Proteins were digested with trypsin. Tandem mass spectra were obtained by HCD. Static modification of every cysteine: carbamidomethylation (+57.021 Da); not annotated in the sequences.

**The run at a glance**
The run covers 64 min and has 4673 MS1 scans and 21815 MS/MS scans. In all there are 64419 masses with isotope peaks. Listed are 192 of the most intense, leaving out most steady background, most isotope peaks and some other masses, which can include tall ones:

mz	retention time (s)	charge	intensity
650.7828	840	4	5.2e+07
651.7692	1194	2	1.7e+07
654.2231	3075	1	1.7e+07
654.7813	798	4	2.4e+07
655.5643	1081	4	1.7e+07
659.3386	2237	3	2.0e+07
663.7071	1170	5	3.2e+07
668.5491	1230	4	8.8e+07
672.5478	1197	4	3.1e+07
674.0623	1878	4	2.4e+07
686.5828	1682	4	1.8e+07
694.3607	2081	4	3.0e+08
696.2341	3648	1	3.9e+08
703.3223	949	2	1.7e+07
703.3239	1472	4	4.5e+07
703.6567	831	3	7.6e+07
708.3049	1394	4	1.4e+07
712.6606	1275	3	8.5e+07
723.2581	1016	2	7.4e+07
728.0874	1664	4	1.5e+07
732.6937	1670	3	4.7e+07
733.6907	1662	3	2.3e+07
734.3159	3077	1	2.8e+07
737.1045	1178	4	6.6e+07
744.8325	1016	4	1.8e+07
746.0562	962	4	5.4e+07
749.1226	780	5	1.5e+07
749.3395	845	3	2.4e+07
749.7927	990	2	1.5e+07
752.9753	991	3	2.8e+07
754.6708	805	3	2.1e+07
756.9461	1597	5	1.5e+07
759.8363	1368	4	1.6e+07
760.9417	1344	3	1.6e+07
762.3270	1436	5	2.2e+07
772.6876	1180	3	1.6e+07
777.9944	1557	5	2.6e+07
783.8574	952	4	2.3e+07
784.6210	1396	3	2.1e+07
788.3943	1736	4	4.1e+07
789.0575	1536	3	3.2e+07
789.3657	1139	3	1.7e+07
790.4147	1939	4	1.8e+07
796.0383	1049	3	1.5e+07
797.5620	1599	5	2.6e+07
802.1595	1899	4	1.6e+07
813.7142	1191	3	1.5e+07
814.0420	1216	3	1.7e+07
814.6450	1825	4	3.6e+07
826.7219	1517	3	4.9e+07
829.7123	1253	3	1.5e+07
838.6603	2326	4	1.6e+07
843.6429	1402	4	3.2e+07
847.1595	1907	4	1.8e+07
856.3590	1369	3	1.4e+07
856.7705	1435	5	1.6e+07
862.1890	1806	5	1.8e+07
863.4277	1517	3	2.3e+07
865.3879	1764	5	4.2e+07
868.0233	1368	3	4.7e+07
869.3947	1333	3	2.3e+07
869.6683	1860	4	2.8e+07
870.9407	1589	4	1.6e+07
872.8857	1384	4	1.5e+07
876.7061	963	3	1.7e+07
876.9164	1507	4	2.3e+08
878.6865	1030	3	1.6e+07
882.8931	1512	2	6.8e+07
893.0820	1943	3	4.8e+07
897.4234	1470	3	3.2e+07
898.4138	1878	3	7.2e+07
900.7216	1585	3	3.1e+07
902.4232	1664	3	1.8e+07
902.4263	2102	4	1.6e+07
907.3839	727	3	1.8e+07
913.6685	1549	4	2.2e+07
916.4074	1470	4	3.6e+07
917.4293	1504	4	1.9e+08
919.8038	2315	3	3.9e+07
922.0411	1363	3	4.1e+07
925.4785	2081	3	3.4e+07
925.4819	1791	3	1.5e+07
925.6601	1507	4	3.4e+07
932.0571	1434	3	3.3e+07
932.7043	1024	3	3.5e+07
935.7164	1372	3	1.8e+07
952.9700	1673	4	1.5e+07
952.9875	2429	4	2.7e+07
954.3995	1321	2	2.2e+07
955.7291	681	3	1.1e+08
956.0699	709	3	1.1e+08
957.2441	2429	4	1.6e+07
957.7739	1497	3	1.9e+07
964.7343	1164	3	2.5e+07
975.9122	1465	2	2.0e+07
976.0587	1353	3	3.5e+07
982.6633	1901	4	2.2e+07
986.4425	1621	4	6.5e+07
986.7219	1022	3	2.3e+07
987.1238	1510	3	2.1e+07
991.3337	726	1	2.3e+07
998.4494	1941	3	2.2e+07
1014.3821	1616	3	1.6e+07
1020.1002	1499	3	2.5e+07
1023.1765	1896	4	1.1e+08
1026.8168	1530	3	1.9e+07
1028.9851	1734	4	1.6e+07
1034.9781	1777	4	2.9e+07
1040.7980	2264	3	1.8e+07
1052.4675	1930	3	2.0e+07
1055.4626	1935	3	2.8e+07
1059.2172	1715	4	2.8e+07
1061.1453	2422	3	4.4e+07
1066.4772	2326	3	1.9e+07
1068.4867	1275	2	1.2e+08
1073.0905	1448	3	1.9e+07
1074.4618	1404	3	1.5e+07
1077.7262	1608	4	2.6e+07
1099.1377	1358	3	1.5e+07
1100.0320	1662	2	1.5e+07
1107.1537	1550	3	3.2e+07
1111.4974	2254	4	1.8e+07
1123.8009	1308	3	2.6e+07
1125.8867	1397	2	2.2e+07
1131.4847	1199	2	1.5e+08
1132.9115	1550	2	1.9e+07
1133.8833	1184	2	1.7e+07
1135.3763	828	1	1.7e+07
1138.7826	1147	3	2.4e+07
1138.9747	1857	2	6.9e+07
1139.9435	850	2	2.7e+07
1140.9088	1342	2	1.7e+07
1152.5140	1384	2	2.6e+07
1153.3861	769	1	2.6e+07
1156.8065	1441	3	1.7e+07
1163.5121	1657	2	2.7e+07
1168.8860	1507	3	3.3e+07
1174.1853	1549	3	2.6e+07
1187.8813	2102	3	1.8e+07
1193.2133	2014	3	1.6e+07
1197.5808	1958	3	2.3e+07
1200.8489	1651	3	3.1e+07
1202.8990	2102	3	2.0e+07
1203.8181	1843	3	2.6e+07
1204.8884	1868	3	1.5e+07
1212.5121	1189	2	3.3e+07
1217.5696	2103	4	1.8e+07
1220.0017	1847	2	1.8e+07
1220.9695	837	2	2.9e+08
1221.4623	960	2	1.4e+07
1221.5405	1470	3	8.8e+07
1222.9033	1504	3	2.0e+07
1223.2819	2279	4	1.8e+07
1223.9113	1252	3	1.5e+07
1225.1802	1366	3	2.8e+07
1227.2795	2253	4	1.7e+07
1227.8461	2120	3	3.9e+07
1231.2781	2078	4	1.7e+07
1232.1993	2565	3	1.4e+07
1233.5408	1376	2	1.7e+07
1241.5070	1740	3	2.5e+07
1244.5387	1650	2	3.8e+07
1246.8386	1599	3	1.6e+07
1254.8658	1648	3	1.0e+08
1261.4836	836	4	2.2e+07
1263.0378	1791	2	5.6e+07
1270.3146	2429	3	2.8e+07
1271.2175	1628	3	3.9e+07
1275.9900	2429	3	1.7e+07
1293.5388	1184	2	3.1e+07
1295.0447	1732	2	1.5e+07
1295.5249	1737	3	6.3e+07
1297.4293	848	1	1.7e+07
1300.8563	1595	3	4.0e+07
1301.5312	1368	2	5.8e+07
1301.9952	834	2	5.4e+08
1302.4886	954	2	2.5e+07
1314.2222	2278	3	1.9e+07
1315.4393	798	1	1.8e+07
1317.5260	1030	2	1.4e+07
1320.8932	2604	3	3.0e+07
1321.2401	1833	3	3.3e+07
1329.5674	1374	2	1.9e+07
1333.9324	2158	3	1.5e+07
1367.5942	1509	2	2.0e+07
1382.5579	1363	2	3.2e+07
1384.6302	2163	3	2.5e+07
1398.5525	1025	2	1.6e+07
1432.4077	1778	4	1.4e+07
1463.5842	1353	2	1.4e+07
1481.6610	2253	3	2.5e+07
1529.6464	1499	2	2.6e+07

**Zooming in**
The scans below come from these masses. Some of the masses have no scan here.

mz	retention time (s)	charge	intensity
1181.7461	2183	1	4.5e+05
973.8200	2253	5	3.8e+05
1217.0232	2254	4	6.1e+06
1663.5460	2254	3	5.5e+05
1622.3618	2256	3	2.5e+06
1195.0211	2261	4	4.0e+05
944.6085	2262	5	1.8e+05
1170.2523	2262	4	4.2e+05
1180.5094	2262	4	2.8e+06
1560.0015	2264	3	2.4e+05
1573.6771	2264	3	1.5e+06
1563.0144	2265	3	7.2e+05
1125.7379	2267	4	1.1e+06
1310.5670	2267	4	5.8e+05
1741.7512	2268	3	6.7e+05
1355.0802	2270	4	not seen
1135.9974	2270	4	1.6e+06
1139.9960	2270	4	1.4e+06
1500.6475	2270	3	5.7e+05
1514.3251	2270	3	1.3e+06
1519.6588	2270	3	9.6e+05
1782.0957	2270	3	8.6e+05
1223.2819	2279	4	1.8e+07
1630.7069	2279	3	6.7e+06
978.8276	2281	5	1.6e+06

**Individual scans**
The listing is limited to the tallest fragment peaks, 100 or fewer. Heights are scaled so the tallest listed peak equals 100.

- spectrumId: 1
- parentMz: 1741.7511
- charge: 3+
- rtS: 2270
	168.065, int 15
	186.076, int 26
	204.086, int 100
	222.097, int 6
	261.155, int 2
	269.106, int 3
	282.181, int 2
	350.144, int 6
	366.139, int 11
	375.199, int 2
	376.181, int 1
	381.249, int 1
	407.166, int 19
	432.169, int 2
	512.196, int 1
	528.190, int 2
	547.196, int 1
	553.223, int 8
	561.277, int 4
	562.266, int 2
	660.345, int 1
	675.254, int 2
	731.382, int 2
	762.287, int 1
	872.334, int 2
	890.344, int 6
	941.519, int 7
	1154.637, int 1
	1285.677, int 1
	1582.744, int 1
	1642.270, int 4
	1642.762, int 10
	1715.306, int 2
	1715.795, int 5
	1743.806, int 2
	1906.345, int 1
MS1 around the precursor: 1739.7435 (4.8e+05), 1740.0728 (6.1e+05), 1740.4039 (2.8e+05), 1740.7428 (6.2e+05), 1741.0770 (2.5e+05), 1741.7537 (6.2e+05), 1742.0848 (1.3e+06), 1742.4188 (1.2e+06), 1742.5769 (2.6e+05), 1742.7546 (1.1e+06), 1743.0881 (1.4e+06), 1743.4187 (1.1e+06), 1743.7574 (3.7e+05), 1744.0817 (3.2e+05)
Likeliest peptide: MHYDQSQPPYYNVTAMNVPIAVWNGGK with an N-glycan of about 2143 Da, composition not settled, 90%
Identified fragments:
* 261.155 = y3
* 375.199 = y4
* 561.277 = y5
* 660.345 = y6
* 731.382 = y7
* 941.519 = y9
* 1154.637 = y11
* 1285.677 = y12
* 269.106 = b2
* 432.169 = b3
* 547.196 = b4
* 675.254 = b5
* 762.287 = b6
* 890.344 = b7
* 872.334 = b7-H2O
* 168.065 = ox HexNAc-2H2O
* 186.076 = ox HexNAc-H2O
* 204.086 = ox HexNAc
* 366.139 = ox HexHexNAc
* 512.196 = ox HexHexNAcFuc
* 528.190 = ox Hex2HexNAc
* 1642.270 = Y1++
* 1743.806 = Y2++
* 282.181 = internal PIA
* 381.249 = internal VPIA
* 1642.762 = Y1++ iso1

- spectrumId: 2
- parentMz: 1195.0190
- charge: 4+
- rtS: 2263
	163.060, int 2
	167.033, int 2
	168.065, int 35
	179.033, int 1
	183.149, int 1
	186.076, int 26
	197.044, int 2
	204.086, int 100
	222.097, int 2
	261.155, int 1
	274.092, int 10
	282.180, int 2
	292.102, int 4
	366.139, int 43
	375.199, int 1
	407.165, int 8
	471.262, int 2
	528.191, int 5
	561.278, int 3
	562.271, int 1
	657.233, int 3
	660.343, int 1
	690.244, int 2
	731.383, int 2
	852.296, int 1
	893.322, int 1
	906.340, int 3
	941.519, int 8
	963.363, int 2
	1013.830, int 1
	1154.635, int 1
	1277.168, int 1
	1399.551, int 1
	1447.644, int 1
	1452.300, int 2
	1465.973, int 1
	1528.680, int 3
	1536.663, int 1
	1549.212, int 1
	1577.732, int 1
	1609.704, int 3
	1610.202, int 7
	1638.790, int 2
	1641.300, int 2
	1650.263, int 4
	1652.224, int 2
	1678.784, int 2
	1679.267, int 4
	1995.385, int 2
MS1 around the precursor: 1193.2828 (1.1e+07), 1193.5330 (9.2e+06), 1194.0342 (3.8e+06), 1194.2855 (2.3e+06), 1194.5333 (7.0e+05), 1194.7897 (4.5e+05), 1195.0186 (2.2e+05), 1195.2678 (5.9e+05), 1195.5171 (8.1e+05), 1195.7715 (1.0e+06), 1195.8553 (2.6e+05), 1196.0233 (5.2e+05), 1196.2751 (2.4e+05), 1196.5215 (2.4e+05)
Likeliest peptide: unknown

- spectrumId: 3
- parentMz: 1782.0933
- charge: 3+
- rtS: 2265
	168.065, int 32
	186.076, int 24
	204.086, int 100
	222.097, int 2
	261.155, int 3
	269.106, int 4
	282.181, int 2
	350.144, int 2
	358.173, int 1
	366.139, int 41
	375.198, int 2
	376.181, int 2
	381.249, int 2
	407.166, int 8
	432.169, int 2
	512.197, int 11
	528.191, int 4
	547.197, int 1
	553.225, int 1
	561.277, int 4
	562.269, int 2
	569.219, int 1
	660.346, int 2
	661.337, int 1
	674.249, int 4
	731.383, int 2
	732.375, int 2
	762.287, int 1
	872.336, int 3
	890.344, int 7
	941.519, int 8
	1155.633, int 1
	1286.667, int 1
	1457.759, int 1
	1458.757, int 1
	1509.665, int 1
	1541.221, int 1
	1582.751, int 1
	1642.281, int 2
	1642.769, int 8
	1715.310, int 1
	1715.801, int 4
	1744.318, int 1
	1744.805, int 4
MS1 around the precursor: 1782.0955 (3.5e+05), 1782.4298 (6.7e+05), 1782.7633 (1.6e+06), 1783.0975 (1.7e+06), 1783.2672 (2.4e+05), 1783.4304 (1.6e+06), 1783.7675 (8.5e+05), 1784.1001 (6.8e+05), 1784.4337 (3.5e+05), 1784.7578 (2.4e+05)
Likeliest peptide: no peptide assigned

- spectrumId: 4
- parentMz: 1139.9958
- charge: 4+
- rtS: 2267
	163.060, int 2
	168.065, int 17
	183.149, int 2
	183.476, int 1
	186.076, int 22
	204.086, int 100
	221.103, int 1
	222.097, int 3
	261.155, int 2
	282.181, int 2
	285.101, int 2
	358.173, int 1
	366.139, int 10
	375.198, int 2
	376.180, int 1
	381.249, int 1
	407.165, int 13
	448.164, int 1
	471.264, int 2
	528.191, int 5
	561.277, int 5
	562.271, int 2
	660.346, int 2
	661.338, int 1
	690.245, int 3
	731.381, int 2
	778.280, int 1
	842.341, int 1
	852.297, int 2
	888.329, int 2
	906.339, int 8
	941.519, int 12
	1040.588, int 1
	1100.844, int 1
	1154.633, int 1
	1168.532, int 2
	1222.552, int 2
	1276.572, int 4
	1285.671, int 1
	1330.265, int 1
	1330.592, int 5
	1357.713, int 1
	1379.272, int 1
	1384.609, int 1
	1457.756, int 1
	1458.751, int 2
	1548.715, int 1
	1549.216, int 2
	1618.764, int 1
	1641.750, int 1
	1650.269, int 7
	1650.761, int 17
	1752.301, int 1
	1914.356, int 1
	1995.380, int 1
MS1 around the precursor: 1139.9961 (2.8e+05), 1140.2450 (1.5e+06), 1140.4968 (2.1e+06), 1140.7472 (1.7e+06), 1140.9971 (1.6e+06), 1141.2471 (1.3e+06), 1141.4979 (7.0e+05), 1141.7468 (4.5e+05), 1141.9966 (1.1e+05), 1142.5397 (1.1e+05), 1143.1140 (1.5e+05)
Likeliest peptide: M[+15.9949]HYDQSQPPYYN[+1460.5288]VTAMNVPIAVWNGGK, 90%
Identified fragments:
* 261.155 = y3
* 375.198 = y4
* 561.277 = y5
* 660.346 = y6
* 731.381 = y7
* 941.519 = y9
* 471.264 = y9++
* 1040.588 = y10
* 1154.633 = y11
* 1285.671 = y12
* 1457.756 = y14
* 285.101 = b2
* 448.164 = b3
* 778.280 = b6
* 906.339 = b7
* 358.173 = y4-NH3
* 221.103 = b2-CH4SO
* 842.341 = b7-CH4SO
* 888.329 = b7-H2O
* 168.065 = ox HexNAc-2H2O
* 186.076 = ox HexNAc-H2O
* 204.086 = ox HexNAc
* 366.139 = ox HexHexNAc
* 528.191 = ox Hex2HexNAc
* 1330.265 = Y5+++
* 1548.715 = Y0++
* 1650.269 = Y1++
* 282.181 = internal PIA
* 381.249 = internal VPIA
* 1330.592 = Y5+++ iso1
* 1458.751 = y14 iso1
* 1549.216 = Y0++ iso1
* 1650.761 = Y1++ iso1

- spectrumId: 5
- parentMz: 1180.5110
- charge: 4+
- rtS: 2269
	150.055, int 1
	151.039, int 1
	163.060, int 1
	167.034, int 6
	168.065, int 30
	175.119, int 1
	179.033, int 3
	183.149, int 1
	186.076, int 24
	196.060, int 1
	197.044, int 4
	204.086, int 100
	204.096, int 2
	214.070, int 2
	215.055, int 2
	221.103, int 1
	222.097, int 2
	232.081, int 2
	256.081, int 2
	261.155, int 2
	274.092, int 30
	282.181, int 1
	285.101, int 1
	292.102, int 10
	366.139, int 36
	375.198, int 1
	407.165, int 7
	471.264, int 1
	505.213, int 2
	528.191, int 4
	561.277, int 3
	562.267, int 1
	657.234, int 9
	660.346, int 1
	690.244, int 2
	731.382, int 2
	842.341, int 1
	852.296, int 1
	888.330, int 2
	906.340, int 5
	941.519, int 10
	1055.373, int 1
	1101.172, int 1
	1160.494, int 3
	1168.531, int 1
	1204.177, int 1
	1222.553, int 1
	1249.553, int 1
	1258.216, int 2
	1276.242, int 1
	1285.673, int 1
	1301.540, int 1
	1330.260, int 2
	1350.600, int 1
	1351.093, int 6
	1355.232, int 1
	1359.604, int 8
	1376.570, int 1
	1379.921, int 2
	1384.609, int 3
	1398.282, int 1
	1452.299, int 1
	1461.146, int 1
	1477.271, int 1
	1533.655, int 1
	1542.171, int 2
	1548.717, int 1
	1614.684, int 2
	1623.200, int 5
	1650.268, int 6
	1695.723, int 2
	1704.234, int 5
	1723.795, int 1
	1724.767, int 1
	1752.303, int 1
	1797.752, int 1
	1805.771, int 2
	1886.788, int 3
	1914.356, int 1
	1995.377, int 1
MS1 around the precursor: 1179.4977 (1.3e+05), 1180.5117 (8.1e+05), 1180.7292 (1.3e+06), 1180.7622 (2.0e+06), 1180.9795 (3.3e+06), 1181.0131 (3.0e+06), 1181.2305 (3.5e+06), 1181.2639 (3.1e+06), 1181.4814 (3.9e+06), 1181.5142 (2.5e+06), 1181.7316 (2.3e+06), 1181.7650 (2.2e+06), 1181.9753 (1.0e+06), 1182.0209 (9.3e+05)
Likeliest peptide: M[+15.9949]HYDQSQPPYYNVTAMNVPIAVWNGGK with an N-glycan of about 1623 Da, composition not settled, 90%
Identified fragments:
* 261.155 = y3
* 375.198 = y4
* 561.277 = y5
* 660.346 = y6
* 731.382 = y7
* 941.519 = y9
* 471.264 = y9++
* 1285.673 = y12
* 285.101 = b2
* 906.340 = b7
* 221.103 = b2-CH4SO
* 842.341 = b7-CH4SO
* 888.330 = b7-H2O
* 168.065 = ox HexNAc-2H2O
* 186.076 = ox HexNAc-H2O
* 204.086 = ox HexNAc
* 366.139 = ox HexHexNAc
* 528.191 = ox Hex2HexNAc
* 1276.242 = Y4+++
* 1330.260 = Y5+++
* 1548.717 = Y0++
* 1650.268 = Y1++
* 282.181 = internal PIA

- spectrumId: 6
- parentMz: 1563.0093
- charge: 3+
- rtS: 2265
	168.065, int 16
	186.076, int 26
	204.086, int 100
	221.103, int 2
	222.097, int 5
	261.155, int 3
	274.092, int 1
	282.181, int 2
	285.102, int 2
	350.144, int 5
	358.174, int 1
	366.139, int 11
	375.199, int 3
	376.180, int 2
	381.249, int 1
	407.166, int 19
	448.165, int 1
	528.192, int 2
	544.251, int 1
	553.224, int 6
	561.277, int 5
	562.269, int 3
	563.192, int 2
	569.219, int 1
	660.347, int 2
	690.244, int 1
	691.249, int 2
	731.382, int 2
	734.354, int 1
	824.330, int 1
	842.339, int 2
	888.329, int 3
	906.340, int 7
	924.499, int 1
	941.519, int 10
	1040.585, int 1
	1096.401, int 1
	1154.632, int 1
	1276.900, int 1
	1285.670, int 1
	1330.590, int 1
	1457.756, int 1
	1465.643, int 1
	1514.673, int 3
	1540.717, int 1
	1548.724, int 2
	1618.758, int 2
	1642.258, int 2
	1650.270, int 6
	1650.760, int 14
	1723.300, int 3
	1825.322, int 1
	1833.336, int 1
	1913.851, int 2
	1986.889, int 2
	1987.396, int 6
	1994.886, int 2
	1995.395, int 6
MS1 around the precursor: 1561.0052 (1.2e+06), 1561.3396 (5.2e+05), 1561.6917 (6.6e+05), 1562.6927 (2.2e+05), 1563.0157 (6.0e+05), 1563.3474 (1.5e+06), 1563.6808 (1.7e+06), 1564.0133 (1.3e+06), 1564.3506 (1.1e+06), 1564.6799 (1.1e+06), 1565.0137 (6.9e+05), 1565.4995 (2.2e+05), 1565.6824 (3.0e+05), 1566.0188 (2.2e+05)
Likeliest peptide: M[+15.9949]HYDQSQPPYYNVTAMNVPIAVWNGGK plus an N-glycan near 1591 Da; its composition is open, 90%
Identified fragments:
* 261.155 = y3
* 375.199 = y4
* 561.277 = y5
* 660.347 = y6
* 731.382 = y7
* 941.519 = y9
* 1040.585 = y10
* 1154.632 = y11
* 1285.670 = y12
* 1457.756 = y14
* 285.102 = b2
* 448.165 = b3
* 563.192 = b4
* 691.249 = b5
* 906.340 = b7
* 358.174 = y4-NH3
* 544.251 = y5-NH3
* 924.499 = y9-NH3
* 221.103 = b2-CH4SO
* 842.339 = b7-CH4SO
* 888.329 = b7-H2O
* 168.065 = ox HexNAc-2H2O
* 186.076 = ox HexNAc-H2O
* 204.086 = ox HexNAc
* 366.139 = ox HexHexNAc
* 528.192 = ox Hex2HexNAc
* 1548.724 = Y0++
* 1650.270 = Y1++
* 1723.300 = Y1+Fuc++
* 1913.851 = Y4++
* 1994.886 = Y5++
* 282.181 = internal PIA
* 381.249 = internal VPIA
* 734.354 = internal PPYYNV
* 1650.760 = Y1++ iso1
* 1995.395 = Y5++ iso1

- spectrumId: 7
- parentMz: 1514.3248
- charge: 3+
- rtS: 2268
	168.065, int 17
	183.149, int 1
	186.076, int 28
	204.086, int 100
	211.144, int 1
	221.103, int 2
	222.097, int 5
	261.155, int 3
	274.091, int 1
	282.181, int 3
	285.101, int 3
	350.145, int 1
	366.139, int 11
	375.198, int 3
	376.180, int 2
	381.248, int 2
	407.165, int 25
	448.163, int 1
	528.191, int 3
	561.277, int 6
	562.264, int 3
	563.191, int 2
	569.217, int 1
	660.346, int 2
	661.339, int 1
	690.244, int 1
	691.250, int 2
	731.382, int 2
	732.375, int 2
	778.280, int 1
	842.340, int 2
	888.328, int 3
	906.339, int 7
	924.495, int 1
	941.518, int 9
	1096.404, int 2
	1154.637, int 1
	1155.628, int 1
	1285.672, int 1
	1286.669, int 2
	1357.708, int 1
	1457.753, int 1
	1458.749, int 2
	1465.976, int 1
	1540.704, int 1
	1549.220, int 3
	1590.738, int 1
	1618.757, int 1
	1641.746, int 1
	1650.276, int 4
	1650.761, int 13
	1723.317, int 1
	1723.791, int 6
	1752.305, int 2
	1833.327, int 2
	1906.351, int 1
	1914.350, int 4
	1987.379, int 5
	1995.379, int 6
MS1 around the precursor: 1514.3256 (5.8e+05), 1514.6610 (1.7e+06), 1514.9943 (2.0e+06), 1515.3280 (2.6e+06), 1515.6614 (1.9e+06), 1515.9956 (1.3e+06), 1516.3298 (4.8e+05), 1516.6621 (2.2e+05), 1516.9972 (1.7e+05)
Likeliest peptide: no reliable match

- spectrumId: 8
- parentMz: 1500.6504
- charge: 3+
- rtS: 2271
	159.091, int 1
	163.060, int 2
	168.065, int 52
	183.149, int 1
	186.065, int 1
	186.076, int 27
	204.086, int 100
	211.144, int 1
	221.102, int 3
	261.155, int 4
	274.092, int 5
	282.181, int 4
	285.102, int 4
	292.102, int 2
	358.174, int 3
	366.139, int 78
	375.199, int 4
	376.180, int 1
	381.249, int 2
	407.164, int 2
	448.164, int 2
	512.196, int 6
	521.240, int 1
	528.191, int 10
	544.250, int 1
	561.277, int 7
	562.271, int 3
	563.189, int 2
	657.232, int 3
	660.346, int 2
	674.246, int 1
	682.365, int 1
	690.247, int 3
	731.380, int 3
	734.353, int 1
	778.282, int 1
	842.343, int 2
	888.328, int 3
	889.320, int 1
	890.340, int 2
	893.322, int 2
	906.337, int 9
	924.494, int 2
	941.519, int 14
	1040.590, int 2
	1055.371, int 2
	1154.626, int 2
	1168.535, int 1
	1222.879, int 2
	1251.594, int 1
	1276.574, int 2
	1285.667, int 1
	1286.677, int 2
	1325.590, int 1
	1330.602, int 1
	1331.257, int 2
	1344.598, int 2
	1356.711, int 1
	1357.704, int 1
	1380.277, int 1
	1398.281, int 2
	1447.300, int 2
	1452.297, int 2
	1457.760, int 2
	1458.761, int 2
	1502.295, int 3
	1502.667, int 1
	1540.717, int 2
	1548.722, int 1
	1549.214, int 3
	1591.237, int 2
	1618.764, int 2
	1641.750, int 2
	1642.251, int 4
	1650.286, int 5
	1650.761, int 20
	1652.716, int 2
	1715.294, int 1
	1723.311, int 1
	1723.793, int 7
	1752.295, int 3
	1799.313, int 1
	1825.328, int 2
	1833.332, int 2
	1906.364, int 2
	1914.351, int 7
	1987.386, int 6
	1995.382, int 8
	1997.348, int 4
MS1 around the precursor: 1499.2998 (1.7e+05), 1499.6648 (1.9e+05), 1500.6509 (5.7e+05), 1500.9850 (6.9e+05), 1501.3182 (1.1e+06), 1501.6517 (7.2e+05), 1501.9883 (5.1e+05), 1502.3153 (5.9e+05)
Likeliest peptide: M[+15.9949]HYDQSQPPYYNVTAMNVPIAVWNGGK with an N-glycan of about 1404 Da, composition not settled, 90%
Identified fragments:
* 261.155 = y3
* 375.199 = y4
* 561.277 = y5
* 660.346 = y6
* 731.380 = y7
* 941.519 = y9
* 1040.590 = y10
* 1154.626 = y11
* 1285.667 = y12
* 1356.711 = y13
* 1457.760 = y14
* 285.102 = b2
* 448.164 = b3
* 563.189 = b4
* 778.282 = b6
* 906.337 = b7
* 358.174 = y4-NH3
* 544.250 = y5-NH3
* 924.494 = y9-NH3
* 221.102 = b2-CH4SO
* 842.343 = b7-CH4SO
* 888.328 = b7-H2O
* 889.320 = b7-NH3
* 168.065 = ox HexNAc-2H2O
* 186.076 = ox HexNAc-H2O
* 204.086 = ox HexNAc
* 366.139 = ox HexHexNAc
* 512.196 = ox HexHexNAcFuc
* 528.191 = ox Hex2HexNAc
* 1548.722 = Y0++
* 1723.311 = Y1+Fuc++
* 183.149 = internal PI-CO
* 211.144 = internal PI
* 282.181 = internal PIA
* 381.249 = internal VPIA
* 521.240 = internal PPYY
* 734.353 = internal PPYYNV
* 159.091 = immonium W
* 1286.677 = y12 iso1
* 1357.704 = y13 iso1
* 1458.761 = y14 iso1
* 1549.214 = Y0++ iso1

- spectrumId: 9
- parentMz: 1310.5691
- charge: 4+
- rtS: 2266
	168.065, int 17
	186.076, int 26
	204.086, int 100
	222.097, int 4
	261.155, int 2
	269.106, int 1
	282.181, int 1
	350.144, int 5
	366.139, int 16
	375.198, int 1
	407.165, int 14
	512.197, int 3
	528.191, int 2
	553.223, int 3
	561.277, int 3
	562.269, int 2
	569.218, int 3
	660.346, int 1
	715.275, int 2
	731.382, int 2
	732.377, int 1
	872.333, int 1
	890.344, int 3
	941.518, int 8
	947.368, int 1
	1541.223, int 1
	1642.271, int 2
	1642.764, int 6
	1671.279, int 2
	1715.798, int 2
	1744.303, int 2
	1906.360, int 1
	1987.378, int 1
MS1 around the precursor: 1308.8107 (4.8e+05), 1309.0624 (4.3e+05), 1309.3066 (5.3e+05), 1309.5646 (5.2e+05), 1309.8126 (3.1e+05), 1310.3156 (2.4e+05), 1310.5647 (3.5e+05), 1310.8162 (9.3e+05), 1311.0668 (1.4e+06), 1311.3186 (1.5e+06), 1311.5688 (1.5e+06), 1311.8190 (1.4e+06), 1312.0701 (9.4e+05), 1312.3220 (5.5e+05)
Likeliest peptide: no peptide assigned

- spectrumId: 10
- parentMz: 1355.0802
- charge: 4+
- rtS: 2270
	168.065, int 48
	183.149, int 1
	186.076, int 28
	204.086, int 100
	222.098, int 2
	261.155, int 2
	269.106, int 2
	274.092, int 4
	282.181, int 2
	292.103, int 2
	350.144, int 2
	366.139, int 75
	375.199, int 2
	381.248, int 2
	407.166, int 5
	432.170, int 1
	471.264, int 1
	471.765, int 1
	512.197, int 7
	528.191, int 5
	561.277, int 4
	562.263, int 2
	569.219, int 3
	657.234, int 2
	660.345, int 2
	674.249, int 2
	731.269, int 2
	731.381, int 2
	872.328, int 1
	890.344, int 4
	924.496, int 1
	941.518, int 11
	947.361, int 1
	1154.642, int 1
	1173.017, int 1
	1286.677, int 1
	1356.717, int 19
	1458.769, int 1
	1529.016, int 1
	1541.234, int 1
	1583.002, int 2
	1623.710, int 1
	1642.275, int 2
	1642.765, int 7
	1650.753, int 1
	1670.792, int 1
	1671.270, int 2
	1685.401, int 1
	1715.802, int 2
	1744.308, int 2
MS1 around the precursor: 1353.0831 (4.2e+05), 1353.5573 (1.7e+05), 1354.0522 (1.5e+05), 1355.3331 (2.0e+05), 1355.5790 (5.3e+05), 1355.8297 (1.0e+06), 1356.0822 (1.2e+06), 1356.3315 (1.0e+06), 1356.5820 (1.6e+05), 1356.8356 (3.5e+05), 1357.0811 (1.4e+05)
Likeliest peptide: no peptide assigned

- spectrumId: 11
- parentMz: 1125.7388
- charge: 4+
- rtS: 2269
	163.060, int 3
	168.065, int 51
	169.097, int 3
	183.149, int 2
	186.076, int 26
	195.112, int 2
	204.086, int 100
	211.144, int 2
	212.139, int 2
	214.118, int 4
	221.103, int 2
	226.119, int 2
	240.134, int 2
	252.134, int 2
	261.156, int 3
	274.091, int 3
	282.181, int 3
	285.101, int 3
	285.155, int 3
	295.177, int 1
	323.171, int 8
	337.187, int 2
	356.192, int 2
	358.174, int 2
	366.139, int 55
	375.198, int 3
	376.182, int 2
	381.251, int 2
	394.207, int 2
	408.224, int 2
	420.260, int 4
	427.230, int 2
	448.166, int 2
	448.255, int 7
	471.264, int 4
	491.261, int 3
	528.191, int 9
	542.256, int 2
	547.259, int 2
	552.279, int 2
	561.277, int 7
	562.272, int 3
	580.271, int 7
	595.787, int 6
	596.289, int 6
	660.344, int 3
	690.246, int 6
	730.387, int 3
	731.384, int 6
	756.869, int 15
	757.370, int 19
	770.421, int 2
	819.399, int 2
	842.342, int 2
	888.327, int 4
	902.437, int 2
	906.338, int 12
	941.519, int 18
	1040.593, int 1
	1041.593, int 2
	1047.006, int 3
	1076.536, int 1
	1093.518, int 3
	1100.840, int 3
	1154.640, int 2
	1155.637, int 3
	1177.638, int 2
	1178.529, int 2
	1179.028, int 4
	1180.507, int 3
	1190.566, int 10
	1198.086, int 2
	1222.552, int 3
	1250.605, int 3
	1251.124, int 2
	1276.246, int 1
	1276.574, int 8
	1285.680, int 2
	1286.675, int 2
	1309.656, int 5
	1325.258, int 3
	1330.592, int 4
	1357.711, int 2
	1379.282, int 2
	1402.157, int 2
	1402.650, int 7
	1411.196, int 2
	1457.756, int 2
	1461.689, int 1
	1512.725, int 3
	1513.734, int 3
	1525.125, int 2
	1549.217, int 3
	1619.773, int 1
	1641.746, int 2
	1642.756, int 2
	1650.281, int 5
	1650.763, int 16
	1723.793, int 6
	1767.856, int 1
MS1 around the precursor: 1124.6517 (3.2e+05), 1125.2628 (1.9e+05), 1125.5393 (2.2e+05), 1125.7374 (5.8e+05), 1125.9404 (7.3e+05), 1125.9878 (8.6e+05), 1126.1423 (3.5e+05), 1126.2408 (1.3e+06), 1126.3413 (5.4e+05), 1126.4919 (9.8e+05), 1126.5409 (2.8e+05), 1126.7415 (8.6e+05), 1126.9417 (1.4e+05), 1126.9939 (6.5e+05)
Likeliest peptide: no confident match

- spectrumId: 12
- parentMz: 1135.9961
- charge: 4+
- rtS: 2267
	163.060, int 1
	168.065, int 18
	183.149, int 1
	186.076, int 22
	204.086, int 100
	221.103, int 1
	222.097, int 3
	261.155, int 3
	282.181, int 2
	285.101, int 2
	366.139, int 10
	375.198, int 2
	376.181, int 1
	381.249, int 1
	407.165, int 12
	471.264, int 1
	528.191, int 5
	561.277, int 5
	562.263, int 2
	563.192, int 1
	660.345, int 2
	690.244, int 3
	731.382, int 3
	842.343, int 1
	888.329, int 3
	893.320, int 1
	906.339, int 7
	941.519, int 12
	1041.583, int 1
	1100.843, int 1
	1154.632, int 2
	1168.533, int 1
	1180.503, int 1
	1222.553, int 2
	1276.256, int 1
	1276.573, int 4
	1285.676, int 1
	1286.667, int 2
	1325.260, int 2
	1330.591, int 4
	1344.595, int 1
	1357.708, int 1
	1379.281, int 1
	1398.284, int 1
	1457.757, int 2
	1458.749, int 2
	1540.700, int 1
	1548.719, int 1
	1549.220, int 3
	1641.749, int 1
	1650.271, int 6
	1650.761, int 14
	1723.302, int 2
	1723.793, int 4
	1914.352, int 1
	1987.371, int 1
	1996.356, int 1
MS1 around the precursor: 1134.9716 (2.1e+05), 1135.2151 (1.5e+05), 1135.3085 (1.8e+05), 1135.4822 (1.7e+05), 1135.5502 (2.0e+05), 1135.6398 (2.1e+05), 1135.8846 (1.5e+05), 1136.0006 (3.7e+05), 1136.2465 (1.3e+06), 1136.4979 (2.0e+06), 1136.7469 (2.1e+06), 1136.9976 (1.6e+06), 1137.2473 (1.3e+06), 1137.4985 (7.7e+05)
Likeliest peptide: M[+15.9949]HYDQSQPPYYN[+1444.5339]VTAMNVPIAVWNGGK, 90%
Identified fragments:
* 261.155 = y3
* 375.198 = y4
* 561.277 = y5
* 660.345 = y6
* 731.382 = y7
* 941.519 = y9
* 471.264 = y9++
* 1154.632 = y11
* 1285.676 = y12
* 1457.757 = y14
* 285.101 = b2
* 563.192 = b4
* 906.339 = b7
* 221.103 = b2-CH4SO
* 842.343 = b7-CH4SO
* 888.329 = b7-H2O
* 168.065 = ox HexNAc-2H2O
* 186.076 = ox HexNAc-H2O
* 204.086 = ox HexNAc
* 366.139 = ox HexHexNAc
* 528.191 = ox Hex2HexNAc
* 1548.719 = Y0++
* 1650.271 = Y1++
* 1723.302 = Y1+Fuc++
* 282.181 = internal PIA
* 381.249 = internal VPIA
* 1458.749 = y14 iso1
* 1549.220 = Y0++ iso1
* 1650.761 = Y1++ iso1
* 1723.793 = Y1+Fuc++ iso1

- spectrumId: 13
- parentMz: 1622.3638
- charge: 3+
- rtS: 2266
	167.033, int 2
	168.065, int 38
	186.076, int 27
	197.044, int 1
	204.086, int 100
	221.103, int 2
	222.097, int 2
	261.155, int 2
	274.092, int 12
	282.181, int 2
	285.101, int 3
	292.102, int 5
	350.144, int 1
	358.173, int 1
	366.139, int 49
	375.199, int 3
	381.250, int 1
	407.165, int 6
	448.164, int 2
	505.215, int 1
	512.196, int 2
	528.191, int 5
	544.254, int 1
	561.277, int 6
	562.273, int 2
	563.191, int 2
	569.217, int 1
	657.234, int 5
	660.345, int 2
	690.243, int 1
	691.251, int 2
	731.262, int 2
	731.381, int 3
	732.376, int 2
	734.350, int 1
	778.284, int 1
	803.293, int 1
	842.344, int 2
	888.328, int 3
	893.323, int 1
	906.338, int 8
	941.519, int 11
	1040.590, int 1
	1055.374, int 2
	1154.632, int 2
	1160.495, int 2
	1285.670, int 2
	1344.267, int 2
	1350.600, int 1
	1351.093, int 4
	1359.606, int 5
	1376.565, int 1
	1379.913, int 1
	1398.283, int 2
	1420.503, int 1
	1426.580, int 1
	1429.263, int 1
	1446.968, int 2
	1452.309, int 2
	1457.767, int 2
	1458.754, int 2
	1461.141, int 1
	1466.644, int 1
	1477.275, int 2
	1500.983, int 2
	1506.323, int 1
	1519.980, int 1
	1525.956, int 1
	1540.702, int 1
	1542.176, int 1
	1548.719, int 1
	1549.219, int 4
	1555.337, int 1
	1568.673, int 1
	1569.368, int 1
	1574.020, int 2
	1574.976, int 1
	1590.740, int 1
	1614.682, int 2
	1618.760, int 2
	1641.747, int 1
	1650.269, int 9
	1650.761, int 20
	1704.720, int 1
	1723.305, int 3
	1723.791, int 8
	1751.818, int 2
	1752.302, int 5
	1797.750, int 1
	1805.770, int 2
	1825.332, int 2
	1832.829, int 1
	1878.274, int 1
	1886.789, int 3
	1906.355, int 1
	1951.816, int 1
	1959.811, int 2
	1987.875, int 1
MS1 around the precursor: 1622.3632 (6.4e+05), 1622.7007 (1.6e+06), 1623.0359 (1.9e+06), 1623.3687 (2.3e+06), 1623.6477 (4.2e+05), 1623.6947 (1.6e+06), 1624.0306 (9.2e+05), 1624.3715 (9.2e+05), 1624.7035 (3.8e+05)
Likeliest peptide: M[+15.9949]HYDQSQPPYYNVTAMNVPIAVWNGGK, glycosylated (about 1769 Da of glycan, composition uncertain), 90%
Identified fragments:
* 261.155 = y3
* 375.199 = y4
* 561.277 = y5
* 660.345 = y6
* 731.381 = y7
* 941.519 = y9
* 1040.590 = y10
* 1154.632 = y11
* 1285.670 = y12
* 1457.767 = y14
* 285.101 = b2
* 448.164 = b3
* 563.191 = b4
* 691.251 = b5
* 778.284 = b6
* 906.338 = b7
* 1426.580 = b11
* 358.173 = y4-NH3
* 544.254 = y5-NH3
* 221.103 = b2-CH4SO
* 842.344 = b7-CH4SO
* 888.328 = b7-H2O
* 168.065 = ox HexNAc-2H2O
* 186.076 = ox HexNAc-H2O
* 204.086 = ox HexNAc
* 366.139 = ox HexHexNAc
* 512.196 = ox HexHexNAcFuc
* 528.191 = ox Hex2HexNAc
* 1548.719 = Y0++
* 1650.269 = Y1++
* 1832.829 = Y3++
* 282.181 = internal PIA
* 381.250 = internal VPIA
* 734.350 = internal PPYYNV
* 1549.219 = Y0++ iso1
* 1650.761 = Y1++ iso1

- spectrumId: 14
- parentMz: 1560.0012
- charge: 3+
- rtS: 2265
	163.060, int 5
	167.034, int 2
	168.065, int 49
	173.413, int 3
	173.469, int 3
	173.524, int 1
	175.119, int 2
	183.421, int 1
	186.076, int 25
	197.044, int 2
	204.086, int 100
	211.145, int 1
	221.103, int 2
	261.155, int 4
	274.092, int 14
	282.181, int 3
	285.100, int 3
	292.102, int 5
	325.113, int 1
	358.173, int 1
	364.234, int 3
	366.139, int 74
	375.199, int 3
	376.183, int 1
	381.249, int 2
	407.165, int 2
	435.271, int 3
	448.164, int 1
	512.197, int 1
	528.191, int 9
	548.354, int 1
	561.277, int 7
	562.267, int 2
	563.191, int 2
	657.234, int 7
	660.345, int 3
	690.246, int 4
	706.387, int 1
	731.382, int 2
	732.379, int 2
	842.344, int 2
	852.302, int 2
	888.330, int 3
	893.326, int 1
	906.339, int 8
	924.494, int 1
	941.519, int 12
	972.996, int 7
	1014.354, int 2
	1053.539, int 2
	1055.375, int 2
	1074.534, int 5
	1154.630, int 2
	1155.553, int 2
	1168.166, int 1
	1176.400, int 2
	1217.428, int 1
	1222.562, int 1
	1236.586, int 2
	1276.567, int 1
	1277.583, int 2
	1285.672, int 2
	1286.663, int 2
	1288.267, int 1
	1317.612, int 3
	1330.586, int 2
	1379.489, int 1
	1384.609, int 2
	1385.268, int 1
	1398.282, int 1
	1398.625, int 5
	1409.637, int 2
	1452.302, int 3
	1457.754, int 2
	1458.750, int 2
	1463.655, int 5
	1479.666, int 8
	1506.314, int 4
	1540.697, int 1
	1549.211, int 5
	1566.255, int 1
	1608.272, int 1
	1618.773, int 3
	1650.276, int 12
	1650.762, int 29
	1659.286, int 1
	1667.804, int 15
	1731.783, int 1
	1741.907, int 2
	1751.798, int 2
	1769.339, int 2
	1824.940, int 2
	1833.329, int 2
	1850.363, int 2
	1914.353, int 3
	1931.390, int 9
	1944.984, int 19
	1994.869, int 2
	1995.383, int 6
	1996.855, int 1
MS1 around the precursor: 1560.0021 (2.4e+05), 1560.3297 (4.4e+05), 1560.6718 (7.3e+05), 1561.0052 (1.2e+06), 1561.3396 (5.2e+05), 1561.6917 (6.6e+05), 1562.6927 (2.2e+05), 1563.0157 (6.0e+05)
Likeliest peptide: M[+15.9949]HYDQSQPPYYNVTAMNVPIAVWNGGK carrying about 1582 Da of N-glycan of unsettled composition, 90%
Identified fragments:
* 261.155 = y3
* 375.199 = y4
* 561.277 = y5
* 660.345 = y6
* 731.382 = y7
* 941.519 = y9
* 1154.630 = y11
* 1285.672 = y12
* 1457.754 = y14
* 285.100 = b2
* 448.164 = b3
* 563.191 = b4
* 906.339 = b7
* 358.173 = y4-NH3
* 924.494 = y9-NH3
* 221.103 = b2-CH4SO
* 842.344 = b7-CH4SO
* 888.330 = b7-H2O
* 1409.637 = b24-H2O++
* 168.065 = ox HexNAc-2H2O
* 186.076 = ox HexNAc-H2O
* 204.086 = ox HexNAc
* 366.139 = ox HexHexNAc
* 528.191 = ox Hex2HexNAc
* 1751.798 = Y2++
* 1994.869 = Y5++
* 211.145 = internal PI
* 282.181 = internal PIA
* 381.249 = internal VPIA
* 1458.750 = y14 iso1
* 1995.383 = Y5++ iso1

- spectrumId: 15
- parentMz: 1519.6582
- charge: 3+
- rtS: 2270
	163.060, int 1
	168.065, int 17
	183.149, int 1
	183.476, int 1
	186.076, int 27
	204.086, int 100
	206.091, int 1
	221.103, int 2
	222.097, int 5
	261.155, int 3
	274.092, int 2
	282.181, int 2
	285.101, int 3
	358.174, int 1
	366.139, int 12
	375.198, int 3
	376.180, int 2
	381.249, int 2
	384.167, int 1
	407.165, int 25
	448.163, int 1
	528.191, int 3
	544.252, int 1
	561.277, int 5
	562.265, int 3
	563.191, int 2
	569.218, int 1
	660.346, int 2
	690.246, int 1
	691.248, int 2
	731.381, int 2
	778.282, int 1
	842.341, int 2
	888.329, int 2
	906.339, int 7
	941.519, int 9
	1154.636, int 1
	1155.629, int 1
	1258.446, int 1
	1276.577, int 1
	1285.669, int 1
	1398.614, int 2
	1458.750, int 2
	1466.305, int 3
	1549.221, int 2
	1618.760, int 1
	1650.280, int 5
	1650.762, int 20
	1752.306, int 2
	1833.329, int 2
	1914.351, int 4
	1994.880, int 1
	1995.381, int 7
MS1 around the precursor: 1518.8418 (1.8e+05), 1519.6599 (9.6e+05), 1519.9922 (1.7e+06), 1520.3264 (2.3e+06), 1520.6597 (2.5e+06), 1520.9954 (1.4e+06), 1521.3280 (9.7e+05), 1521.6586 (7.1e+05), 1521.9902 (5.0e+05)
Likeliest peptide: none found

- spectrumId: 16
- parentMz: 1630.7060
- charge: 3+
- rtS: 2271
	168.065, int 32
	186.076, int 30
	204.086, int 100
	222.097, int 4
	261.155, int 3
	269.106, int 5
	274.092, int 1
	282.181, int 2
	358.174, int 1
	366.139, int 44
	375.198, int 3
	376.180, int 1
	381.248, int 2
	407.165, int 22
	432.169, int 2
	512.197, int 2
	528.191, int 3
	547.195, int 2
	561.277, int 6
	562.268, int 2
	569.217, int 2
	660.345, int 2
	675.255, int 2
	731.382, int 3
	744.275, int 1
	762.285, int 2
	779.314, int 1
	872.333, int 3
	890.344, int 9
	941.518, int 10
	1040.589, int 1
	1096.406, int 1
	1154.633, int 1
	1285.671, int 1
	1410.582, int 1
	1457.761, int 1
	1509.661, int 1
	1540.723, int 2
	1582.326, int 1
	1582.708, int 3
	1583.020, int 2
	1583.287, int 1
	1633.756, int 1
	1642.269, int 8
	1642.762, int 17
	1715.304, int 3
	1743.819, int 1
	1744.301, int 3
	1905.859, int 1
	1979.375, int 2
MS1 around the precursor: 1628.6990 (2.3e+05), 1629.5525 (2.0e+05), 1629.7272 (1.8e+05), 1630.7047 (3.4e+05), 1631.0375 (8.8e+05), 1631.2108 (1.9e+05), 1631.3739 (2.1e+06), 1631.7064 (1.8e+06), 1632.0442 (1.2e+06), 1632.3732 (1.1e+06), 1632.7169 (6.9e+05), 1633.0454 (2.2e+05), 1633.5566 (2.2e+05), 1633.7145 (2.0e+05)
Likeliest peptide: MHYDQSQPPYYN[+1809.6661]VTAMNVPIAVWNGGK, 90%
Identified fragments:
* 261.155 = y3
* 375.198 = y4
* 561.277 = y5
* 660.345 = y6
* 731.382 = y7
* 941.518 = y9
* 1040.589 = y10
* 1154.633 = y11
* 1285.671 = y12
* 1457.761 = y14
* 269.106 = b2
* 432.169 = b3
* 547.195 = b4
* 675.255 = b5
* 762.285 = b6
* 890.344 = b7
* 1410.582 = b11
* 358.174 = y4-NH3
* 744.275 = b6-H2O
* 872.333 = b7-H2O
* 168.065 = ox HexNAc-2H2O
* 186.076 = ox HexNAc-H2O
* 204.086 = ox HexNAc
* 366.139 = ox HexHexNAc
* 512.197 = ox HexHexNAcFuc
* 528.191 = ox Hex2HexNAc
* 1540.723 = Y0++
* 1642.269 = Y1++
* 1905.859 = Y4++
* 282.181 = internal PIA
* 381.248 = internal VPIA
* 1642.762 = Y1++ iso1

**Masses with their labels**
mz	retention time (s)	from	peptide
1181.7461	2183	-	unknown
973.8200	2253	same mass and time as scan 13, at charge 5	M[+15.9949]HYDQSQPPYYNVTAMNVPIAVWNGGK, glycosylated (about 1769 Da of glycan, composition uncertain)
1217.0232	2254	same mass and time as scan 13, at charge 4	M[+15.9949]HYDQSQPPYYNVTAMNVPIAVWNGGK carrying about 1769 Da of N-glycan of unsettled composition
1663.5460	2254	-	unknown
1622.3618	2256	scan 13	M[+15.9949]HYDQSQPPYYNVTAMNVPIAVWNGGK carrying about 1769 Da of N-glycan of unsettled composition
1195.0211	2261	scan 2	unknown
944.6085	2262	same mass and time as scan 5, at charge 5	M[+15.9949]HYDQSQPPYYNVTAMNVPIAVWNGGK plus an N-glycan near 1623 Da; its composition is open
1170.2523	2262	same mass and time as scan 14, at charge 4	M[+15.9949]HYDQSQPPYYNVTAMNVPIAVWNGGK with an N-glycan of about 1582 Da, composition not settled
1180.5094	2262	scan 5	M[+15.9949]HYDQSQPPYYNVTAMNVPIAVWNGGK, glycosylated (about 1623 Da of glycan, composition uncertain)
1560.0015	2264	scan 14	M[+15.9949]HYDQSQPPYYNVTAMNVPIAVWNGGK, glycosylated (about 1582 Da of glycan, composition uncertain)
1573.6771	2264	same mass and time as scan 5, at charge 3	M[+15.9949]HYDQSQPPYYNVTAMNVPIAVWNGGK, glycosylated (about 1623 Da of glycan, composition uncertain)
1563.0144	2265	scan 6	M[+15.9949]HYDQSQPPYYNVTAMNVPIAVWNGGK, glycosylated (about 1591 Da of glycan, composition uncertain)
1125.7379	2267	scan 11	unknown
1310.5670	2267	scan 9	unknown
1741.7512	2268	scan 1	MHYDQSQPPYYNVTAMNVPIAVWNGGK carrying about 2143 Da of N-glycan of unsettled composition
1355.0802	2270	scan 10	unknown
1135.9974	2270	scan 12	M[+15.9949]HYDQSQPPYYN[+1444.5339]VTAMNVPIAVWNGGK
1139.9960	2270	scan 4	M[+15.9949]HYDQSQPPYYN[+1460.5288]VTAMNVPIAVWNGGK
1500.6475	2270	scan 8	M[+15.9949]HYDQSQPPYYNVTAMNVPIAVWNGGK, glycosylated (about 1404 Da of glycan, composition uncertain)
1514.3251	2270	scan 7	unknown
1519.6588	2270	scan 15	unknown
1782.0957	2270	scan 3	unknown
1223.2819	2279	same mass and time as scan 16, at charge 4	MHYDQSQPPYYN[+1809.6661]VTAMNVPIAVWNGGK
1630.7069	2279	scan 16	MHYDQSQPPYYN[+1809.6661]VTAMNVPIAVWNGGK
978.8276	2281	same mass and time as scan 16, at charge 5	MHYDQSQPPYYN[+1809.6661]VTAMNVPIAVWNGGK